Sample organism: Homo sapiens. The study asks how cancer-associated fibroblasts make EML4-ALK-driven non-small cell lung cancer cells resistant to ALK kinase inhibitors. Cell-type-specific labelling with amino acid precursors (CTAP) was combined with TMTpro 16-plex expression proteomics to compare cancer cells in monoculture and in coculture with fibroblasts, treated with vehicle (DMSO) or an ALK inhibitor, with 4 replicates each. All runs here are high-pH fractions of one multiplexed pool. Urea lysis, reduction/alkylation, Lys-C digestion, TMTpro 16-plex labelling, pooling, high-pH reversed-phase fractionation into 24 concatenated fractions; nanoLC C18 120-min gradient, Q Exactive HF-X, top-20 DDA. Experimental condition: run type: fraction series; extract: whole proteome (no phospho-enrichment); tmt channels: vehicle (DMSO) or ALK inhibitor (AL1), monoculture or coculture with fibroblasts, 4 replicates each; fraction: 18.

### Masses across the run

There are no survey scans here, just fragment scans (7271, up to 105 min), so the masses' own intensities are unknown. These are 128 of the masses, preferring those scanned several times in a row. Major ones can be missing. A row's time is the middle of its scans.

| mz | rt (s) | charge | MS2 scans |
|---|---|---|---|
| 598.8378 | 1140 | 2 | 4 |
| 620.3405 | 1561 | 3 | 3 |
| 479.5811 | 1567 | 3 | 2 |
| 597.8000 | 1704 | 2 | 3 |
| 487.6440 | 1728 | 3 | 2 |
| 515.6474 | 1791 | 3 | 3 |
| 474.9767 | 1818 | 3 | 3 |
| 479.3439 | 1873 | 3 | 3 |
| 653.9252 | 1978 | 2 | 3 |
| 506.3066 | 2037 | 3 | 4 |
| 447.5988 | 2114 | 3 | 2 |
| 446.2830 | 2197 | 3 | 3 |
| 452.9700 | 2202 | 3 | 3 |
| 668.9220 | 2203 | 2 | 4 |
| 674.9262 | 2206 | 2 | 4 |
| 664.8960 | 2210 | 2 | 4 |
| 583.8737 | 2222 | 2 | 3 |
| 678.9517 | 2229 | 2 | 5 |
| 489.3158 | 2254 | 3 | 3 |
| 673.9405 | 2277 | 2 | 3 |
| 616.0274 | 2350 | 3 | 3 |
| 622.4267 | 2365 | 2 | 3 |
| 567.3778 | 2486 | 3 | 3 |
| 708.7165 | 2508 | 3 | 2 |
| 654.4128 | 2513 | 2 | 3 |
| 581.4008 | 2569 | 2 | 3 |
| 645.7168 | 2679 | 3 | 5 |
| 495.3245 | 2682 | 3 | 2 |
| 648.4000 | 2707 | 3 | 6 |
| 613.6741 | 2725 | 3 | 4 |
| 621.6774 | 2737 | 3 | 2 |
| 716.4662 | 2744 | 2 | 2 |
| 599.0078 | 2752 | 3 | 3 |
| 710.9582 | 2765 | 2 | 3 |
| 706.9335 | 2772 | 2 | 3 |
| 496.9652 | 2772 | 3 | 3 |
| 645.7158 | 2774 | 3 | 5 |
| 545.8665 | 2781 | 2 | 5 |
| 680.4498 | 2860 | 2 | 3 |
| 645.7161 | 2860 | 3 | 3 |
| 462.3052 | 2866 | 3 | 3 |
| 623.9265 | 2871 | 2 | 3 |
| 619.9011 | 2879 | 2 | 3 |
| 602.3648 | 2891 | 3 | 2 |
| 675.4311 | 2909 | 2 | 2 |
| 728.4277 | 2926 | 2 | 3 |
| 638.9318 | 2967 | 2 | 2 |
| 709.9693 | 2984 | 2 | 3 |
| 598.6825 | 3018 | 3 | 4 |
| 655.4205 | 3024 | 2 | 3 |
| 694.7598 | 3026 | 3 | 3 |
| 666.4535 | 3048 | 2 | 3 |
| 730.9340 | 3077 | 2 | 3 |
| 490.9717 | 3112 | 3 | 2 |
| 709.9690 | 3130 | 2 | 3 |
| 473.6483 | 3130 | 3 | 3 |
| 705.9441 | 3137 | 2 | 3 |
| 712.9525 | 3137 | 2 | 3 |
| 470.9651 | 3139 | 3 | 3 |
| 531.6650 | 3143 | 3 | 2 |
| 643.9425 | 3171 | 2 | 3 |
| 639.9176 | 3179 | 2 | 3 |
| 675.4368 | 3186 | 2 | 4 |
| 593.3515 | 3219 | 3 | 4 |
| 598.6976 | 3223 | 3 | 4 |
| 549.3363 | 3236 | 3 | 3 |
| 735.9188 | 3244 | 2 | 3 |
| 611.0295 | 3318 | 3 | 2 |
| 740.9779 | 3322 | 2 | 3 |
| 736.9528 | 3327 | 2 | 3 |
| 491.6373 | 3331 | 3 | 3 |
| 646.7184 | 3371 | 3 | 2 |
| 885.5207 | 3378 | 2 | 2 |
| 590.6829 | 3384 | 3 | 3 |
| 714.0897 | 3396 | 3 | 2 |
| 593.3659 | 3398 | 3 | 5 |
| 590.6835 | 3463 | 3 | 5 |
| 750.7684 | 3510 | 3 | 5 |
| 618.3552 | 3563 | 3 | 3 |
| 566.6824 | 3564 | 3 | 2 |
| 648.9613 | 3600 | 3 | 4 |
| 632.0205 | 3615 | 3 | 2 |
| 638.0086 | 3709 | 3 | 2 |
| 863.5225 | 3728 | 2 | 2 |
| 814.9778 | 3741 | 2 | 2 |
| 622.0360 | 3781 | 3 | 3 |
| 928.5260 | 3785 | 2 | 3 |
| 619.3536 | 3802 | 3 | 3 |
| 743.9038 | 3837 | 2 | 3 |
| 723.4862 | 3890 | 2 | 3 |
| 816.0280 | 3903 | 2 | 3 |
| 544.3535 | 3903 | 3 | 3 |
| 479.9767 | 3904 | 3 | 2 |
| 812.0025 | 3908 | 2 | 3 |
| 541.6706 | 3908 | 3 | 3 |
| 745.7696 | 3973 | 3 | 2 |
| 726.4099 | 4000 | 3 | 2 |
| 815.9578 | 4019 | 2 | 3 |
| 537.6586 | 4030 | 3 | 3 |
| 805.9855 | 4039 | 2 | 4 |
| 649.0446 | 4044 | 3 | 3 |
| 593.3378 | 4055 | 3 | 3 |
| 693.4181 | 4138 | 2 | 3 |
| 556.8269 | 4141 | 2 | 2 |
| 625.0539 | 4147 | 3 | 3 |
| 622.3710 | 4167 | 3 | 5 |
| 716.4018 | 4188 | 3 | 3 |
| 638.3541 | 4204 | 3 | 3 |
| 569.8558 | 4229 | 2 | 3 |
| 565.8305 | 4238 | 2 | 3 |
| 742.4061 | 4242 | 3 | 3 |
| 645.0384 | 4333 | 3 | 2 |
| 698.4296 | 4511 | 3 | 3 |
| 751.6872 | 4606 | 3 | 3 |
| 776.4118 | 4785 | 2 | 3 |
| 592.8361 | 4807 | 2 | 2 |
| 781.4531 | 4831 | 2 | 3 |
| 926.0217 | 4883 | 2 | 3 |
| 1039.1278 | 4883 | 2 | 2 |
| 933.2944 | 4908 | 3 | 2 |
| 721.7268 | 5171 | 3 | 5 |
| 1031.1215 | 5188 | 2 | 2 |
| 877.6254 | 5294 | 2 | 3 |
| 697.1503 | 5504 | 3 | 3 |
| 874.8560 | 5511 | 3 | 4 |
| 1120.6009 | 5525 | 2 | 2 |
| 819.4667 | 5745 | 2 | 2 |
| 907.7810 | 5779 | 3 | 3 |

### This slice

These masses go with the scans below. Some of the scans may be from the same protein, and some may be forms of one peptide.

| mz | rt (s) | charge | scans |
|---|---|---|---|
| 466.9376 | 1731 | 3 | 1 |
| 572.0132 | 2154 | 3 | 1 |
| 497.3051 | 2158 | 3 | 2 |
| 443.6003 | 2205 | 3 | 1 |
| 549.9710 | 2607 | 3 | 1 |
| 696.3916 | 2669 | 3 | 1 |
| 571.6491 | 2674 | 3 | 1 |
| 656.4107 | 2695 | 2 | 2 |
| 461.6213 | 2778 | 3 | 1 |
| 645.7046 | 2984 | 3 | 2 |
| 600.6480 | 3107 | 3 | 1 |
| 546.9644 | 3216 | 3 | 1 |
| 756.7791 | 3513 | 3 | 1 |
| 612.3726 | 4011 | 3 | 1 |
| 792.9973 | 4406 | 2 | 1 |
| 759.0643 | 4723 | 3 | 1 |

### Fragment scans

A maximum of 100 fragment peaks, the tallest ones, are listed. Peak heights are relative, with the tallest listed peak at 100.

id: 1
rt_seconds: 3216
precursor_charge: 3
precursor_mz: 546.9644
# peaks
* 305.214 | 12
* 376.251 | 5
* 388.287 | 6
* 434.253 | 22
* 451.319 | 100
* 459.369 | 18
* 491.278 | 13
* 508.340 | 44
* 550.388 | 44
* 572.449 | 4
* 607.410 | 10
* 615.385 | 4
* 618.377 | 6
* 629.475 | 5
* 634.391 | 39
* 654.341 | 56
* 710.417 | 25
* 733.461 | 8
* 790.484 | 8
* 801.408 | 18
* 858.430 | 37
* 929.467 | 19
Peak identities: 451.32 = y1, 550.39 = y2, 710.42 = y3, 376.25 = b1, 491.28 = b2, 654.34 = b3, 801.41 = b4, 858.43 = b5, 929.47 = b6, 305.21 = cleaved tag
Leading candidate: (tmtpro)-ADYFGAC(cam)VK(tmtpro)
Estimated confidence: 0.99
From: LIM domain-containing protein 1 (LIMD1, Q9UGP4)

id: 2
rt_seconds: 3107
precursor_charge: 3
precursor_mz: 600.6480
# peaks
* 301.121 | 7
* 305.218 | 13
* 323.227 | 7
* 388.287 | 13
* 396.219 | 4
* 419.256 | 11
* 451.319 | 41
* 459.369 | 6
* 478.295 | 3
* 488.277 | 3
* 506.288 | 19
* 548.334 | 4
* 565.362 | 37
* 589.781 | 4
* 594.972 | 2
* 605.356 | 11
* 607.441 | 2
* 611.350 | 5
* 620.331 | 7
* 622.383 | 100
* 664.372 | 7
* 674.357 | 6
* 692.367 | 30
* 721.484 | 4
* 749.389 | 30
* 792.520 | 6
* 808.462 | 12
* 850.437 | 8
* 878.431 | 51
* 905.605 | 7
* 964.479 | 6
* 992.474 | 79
Peak identities: 451.32 = y1, 565.36 = y2, 622.38 = y3, 808.46 = y4, 419.26 = b1, 506.29 = b2, 692.37 = b3, 749.39 = b4, 878.43 = b5, 992.47 = b6, 548.33 = y2-NH3, 605.36 = y3-NH3, 396.22 = y4-NH3++, 488.28 = b2-H2O, 674.36 = b3-H2O, 478.30 = a2, 664.37 = a3, 850.44 = a5, 964.48 = a6, 594.97 = prec-NH3+++
Leading candidate: (tmtpro)-NSWGENWGNK(tmtpro)
Estimated confidence: 0.99
From: Cathepsin K (CTSK, P43235)

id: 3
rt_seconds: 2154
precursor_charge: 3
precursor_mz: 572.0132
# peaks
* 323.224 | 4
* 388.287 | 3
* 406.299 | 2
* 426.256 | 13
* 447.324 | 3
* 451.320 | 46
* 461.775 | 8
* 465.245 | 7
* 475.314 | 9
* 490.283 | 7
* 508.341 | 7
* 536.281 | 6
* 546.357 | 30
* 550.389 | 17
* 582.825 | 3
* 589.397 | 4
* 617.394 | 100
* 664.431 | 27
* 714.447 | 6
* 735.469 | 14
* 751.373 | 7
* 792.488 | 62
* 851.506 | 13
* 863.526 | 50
Peak identities: 451.32 = y1, 550.39 = y2, 664.43 = y3, 735.47 = y4, 792.49 = y5, 863.53 = y6, 546.36 = b3, 617.39 = b4, 714.45 = b5, 851.51 = b6, 426.26 = b6++, 461.78 = b7++, 490.28 = b8++, 582.83 = b10++, 447.32 = a2, 589.40 = a4
Leading candidate: (tmtpro)-GIAAPHAGANVK(tmtpro)
Estimated confidence: 0.99
From: Zinc finger C2HC domain-containing protein 1A (ZC2HC1A, Q96GY0)

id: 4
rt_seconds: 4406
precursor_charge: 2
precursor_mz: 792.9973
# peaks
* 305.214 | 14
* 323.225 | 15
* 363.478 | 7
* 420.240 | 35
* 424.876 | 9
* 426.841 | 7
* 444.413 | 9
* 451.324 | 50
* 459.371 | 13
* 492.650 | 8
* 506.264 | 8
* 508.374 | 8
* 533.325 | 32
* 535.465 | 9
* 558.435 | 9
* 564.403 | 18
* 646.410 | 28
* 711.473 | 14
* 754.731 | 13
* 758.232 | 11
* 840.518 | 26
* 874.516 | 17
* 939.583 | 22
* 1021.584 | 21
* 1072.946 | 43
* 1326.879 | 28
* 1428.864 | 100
Peak identities: 451.32 = y1, 564.40 = y2, 711.47 = y3, 840.52 = y4, 939.58 = y5, 420.24 = b1, 533.33 = b2, 646.41 = b3, 874.52 = b5, 1021.58 = b6, 305.21 = cleaved tag
Leading candidate: (tmtpro)-DIIVEFIK(tmtpro)
Estimated confidence: 0.99
From: Pre-mRNA-splicing factor 38A (PRPF38A, Q8NAV1)

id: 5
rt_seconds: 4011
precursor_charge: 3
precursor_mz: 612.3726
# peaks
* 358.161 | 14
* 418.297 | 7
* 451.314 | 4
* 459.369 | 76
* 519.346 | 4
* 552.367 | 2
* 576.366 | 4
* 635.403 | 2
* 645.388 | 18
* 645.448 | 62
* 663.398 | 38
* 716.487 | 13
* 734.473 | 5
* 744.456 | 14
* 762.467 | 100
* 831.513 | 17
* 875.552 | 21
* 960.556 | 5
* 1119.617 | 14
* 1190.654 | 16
Peak identities: nothing assigned
Leading candidate: no reliable match

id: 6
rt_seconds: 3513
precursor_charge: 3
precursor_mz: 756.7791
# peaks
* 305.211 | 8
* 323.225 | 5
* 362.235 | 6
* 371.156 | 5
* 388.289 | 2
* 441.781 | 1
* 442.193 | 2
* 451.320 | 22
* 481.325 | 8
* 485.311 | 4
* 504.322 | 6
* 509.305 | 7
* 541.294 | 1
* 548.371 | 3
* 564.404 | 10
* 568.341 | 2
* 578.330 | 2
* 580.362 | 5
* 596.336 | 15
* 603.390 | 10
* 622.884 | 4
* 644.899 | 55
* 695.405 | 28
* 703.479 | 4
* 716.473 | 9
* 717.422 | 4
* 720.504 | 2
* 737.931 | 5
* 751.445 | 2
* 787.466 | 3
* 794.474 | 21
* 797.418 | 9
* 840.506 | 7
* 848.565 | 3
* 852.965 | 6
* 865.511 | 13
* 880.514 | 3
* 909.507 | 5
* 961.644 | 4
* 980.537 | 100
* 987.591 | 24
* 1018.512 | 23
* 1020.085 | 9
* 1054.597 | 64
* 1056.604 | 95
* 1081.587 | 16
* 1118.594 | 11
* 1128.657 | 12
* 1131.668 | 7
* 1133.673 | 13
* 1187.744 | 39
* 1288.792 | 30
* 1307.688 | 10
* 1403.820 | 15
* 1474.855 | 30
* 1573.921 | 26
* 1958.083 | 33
Peak identities: 451.32 = y1, 564.40 = y2, 720.50 = y3, 848.57 = y4, 961.64 = y5, 481.33 = y5++, 1187.74 = y7, 1288.79 = y8, 644.90 = y8++, 1403.82 = y9, 1474.86 = y10, 737.93 = y10++, 1573.92 = y11, 787.47 = y11++, 880.51 = y13++, 362.24 = b1, 509.31 = b2, 596.34 = b3, 695.41 = b4, 794.47 = b5, 865.51 = b6, 980.54 = b7, 1081.59 = b8, 1307.69 = b10, 852.97 = b13++, 909.51 = b14++, 703.48 = y3-NH3, 578.33 = b3-H2O, 568.34 = a3
Leading candidate: (tmtpro)-GFSVVADTPELQRIK(tmtpro)
Estimated confidence: 0.99
From: LIM and SH3 domain protein 1 (LASP1, Q14847)

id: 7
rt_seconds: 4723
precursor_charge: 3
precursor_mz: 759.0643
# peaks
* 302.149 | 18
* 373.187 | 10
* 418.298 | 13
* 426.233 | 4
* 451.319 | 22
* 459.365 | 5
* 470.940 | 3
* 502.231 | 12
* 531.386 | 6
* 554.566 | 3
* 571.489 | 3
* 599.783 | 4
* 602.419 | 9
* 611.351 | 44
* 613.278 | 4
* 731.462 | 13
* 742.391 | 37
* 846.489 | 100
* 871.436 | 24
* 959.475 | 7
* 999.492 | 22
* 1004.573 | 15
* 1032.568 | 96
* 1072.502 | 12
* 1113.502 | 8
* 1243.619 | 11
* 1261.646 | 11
Peak identities: 451.32 = y1, 611.35 = y2, 742.39 = y3, 871.44 = y4, 999.49 = y6, 1243.62 = y8, 418.30 = b1, 531.39 = b2, 602.42 = b3, 731.46 = b4, 846.49 = b5, 1032.57 = b6, 1004.57 = a6, 302.15 = internal-PFG, 373.19 = internal-PFGA, 502.23 = internal-PFGAE
Leading candidate: (tmtpro)-LLAEDWPFGAEMC(cam)K(tmtpro)
Estimated confidence: 0.99
From: Endothelin receptor type B (EDNRB, P24530)

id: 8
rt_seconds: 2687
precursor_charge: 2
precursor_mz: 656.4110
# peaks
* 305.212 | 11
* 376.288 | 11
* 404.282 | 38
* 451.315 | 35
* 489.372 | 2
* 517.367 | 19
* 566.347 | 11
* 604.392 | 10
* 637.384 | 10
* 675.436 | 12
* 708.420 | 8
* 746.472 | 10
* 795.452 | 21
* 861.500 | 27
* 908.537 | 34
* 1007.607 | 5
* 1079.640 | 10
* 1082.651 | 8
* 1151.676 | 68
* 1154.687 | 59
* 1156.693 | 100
Peak identities: 451.32 = y1, 566.35 = y2, 637.38 = y3, 708.42 = y4, 795.45 = y5, 908.54 = y6, 404.28 = b1, 517.37 = b2, 675.44 = b4, 746.47 = b5, 861.50 = b6, 376.29 = a1, 489.37 = a2, 305.21 = cleaved tag
Leading candidate: (tmtpro)-VLSAADK(tmtpro)
Estimated confidence: 0.99
From: Hemoglobin subunit alpha (HBA, P01966, Bos taurus) (or a close relative), a common contaminant

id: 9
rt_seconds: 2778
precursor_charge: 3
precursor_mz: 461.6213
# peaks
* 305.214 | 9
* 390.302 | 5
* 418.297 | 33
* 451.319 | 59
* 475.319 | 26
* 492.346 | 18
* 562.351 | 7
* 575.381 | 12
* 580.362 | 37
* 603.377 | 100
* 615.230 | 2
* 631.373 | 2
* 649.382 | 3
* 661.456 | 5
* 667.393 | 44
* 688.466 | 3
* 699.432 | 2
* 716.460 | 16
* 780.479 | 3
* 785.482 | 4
Peak identities: 451.32 = y1, 580.36 = y2, 667.39 = y3, 780.48 = y4, 418.30 = b1, 475.32 = b2, 603.38 = b3, 716.46 = b4, 562.35 = y2-H2O, 649.38 = y3-H2O, 699.43 = b4-NH3, 785.48 = b5-H2O, 390.30 = a1, 575.38 = a3, 688.47 = a4, 305.21 = cleaved tag
Leading candidate: (tmtpro)-IGQLSEK(tmtpro)
Estimated confidence: 0.90
Other contenders: (tmtpro)-LGQLSEK(tmtpro) (confidence 0.05)
Leucine and isoleucine cannot be told apart here.
From: Nexilin (NEXN, Q0ZGT2) (or a close relative)

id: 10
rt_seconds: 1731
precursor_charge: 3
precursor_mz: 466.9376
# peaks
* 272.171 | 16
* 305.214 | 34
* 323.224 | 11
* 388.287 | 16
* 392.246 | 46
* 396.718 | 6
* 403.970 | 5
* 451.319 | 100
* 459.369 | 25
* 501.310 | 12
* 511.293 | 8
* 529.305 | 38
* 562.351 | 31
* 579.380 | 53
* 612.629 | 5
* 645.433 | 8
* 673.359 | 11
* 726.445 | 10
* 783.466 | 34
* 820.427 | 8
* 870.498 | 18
Peak identities: 451.32 = y1, 579.38 = y2, 726.45 = y3, 783.47 = y4, 870.50 = y5, 392.25 = b1, 529.31 = b2, 673.36 = b4, 820.43 = b5, 562.35 = y2-NH3, 511.29 = b2-H2O, 501.31 = a2, 305.21 = cleaved tag
Leading candidate: (tmtpro)-SHSGFQK(tmtpro)
Estimated confidence: 0.99
From: Origin recognition complex subunit 3 (ORC3, Q9UBD5)

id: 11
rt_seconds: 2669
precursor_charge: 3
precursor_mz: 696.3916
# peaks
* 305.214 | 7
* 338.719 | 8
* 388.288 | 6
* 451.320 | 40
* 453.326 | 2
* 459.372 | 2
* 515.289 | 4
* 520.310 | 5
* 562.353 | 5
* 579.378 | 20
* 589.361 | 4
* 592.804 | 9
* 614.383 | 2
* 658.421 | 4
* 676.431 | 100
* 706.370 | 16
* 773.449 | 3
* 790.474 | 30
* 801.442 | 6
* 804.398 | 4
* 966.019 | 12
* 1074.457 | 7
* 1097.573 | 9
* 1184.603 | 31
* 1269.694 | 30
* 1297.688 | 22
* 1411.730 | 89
Peak identities: 451.32 = y1, 579.38 = y2, 676.43 = y3, 338.72 = y3++, 790.47 = y4, 1097.57 = b6, 1184.60 = b7, 592.80 = b7++, 1297.69 = b8, 1411.73 = b9, 706.37 = b9++, 658.42 = y3-H2O, 773.45 = y4-NH3, 804.40 = b4-NH3, 1269.69 = a8, 305.21 = cleaved tag
Leading candidate: (tmtpro)-ERAC(cam)YLSINPQK(tmtpro)
Estimated confidence: 0.99
From: Alpha-centractin (ACTR1A, P61163) (or a close relative)

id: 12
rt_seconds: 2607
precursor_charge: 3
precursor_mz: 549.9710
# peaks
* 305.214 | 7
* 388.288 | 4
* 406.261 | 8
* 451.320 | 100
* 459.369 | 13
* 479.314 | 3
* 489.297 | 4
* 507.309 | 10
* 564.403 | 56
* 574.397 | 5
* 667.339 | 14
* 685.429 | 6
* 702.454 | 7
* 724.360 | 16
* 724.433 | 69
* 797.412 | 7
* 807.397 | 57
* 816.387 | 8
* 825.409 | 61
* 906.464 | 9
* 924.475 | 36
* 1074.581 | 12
Peak identities: 451.32 = y1, 564.40 = y2, 724.43 = y3, 406.26 = b1, 507.31 = b2, 667.34 = b3, 724.36 = b4, 825.41 = b5, 924.48 = b6, 489.30 = b2-H2O, 807.40 = b5-H2O, 906.46 = b6-H2O, 479.31 = a2, 797.41 = a5, 305.21 = cleaved tag
Leading candidate: (tmtpro)-TTC(cam)GTVC(cam)LK(tmtpro)
Estimated confidence: 0.99
From: CD151 antigen (CD151, P48509)

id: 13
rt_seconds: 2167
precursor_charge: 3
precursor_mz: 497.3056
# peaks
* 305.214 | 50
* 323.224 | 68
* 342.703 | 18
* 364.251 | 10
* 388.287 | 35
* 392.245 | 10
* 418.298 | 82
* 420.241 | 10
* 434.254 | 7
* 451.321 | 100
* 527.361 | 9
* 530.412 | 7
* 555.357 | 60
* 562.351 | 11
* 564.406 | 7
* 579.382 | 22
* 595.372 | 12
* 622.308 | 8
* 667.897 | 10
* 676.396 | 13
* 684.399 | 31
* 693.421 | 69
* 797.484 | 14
Peak identities: 451.32 = y1, 579.38 = y2, 693.42 = y3, 418.30 = b1, 555.36 = b2, 684.40 = b3, 342.70 = b3++, 797.48 = b4, 562.35 = y2-NH3, 676.40 = y3-NH3, 527.36 = a2, 305.21 = cleaved tag
Leading candidate: (tmtpro)-LHELNQK(tmtpro)
Estimated confidence: 0.99
From: Spectrin alpha chain, non-erythrocytic 1 (SPTAN1, Q13813)

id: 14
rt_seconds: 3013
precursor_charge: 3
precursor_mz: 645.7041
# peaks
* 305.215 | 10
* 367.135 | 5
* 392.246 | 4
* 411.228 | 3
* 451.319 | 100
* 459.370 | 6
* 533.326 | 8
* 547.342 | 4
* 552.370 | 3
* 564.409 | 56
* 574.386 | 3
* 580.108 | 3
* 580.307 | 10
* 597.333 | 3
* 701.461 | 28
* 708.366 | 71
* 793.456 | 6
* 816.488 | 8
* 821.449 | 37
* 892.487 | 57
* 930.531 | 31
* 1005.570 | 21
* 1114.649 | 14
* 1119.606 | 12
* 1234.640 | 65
Peak identities: 451.32 = y1, 564.41 = y2, 701.46 = y3, 816.49 = y4, 930.53 = y5, 1114.65 = y7, 392.25 = b1, 580.31 = b3, 708.37 = b4, 821.45 = b5, 892.49 = b6, 1005.57 = b7, 1119.61 = b8, 1234.64 = b9, 793.46 = a5, 367.14 = internal-NDH, 305.22 = cleaved tag
Leading candidate: (tmtpro)-SGMQIALNDHLK(tmtpro)
Estimated confidence: 0.99
From: Endothelin receptor type B (EDNRB, P24530)

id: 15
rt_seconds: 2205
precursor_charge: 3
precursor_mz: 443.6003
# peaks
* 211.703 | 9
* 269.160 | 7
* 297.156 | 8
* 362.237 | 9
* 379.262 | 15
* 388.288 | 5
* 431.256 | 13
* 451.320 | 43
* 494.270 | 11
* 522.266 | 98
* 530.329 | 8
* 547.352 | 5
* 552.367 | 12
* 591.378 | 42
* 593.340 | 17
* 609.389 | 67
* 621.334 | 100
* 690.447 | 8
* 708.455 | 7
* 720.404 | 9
Peak identities: 451.32 = y1, 552.37 = y2, 609.39 = y3, 708.46 = y4, 362.24 = b1, 522.27 = b2, 621.33 = b3, 720.40 = b4, 591.38 = y3-H2O, 690.45 = y4-H2O, 494.27 = a2, 593.34 = a3
Leading candidate: (tmtpro)-GC(cam)VVGTK(tmtpro)
Estimated confidence: 0.99
From: Large ribosomal subunit protein uL3 (RPL3, P39023)

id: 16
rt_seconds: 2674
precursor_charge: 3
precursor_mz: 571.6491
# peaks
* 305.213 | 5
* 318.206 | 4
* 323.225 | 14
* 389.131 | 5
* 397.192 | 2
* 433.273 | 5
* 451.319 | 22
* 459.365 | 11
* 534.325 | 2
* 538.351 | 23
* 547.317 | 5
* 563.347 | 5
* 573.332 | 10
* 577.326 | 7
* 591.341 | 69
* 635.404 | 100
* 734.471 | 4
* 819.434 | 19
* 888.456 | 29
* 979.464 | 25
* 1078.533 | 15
Peak identities: 451.32 = y1, 538.35 = y2, 635.40 = y3, 318.21 = y3++, 734.47 = y4, 433.27 = b1, 591.34 = b3, 819.43 = b5, 979.46 = b6, 1078.53 = b7, 573.33 = b3-H2O, 563.35 = a3, 389.13 = internal-PMC(cam), 305.21 = cleaved tag
Leading candidate: (tmtpro)-QGTPMC(cam)VPSK(tmtpro)
Estimated confidence: 0.99
From: Eukaryotic translation initiation factor 5B (EIF5B, O60841)

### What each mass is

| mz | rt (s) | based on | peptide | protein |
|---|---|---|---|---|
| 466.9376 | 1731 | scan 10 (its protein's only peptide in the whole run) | (tmtpro)-SHSGFQK(tmtpro) | ORC3 (rests on one peptide) |
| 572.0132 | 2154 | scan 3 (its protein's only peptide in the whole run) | (tmtpro)-GIAAPHAGANVK(tmtpro) | ZC2HC1A (rests on one peptide) |
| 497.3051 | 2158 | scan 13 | (tmtpro)-LHELNQK(tmtpro) | SPTAN1 |
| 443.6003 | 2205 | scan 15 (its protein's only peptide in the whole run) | (tmtpro)-GC(cam)VVGTK(tmtpro) | RPL3 (rests on one peptide) |
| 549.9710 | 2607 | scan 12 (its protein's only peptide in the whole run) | (tmtpro)-TTC(cam)GTVC(cam)LK(tmtpro) | CD151 (rests on one peptide) |
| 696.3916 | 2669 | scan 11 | (tmtpro)-ERAC(cam)YLSINPQK(tmtpro) | ACTR1A (or a close relative) |
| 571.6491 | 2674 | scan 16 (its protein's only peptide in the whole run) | (tmtpro)-QGTPMC(cam)VPSK(tmtpro) | EIF5B (rests on one peptide) |
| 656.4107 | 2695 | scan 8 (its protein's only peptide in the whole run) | (tmtpro)-VLSAADK(tmtpro) | HBA of Bos taurus (or a close relative), a contaminant (rests on one peptide) |
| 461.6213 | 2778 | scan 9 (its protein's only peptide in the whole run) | (tmtpro)-IGQLSEK(tmtpro) | NEXN (or a close relative) (rests on one peptide) |
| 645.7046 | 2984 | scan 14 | (tmtpro)-SGMQIALNDHLK(tmtpro) | EDNRB |
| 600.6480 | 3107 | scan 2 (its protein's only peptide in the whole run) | (tmtpro)-NSWGENWGNK(tmtpro) | CTSK (rests on one peptide) |
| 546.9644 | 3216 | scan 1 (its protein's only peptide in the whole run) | (tmtpro)-ADYFGAC(cam)VK(tmtpro) | LIMD1 (rests on one peptide) |
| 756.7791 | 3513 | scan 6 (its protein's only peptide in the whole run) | (tmtpro)-GFSVVADTPELQRIK(tmtpro) | LASP1 (rests on one peptide) |
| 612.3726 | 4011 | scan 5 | not assigned | - |
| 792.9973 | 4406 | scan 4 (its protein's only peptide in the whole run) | (tmtpro)-DIIVEFIK(tmtpro) | PRPF38A (rests on one peptide) |
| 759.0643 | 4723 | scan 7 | (tmtpro)-LLAEDWPFGAEMC(cam)K(tmtpro) | EDNRB |

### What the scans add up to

- Scans 7 and 14: 2 peptides of Endothelin receptor type B (EDNRB, P24530). These scans cover residues 162-175 and 305-316 of its 442 residues.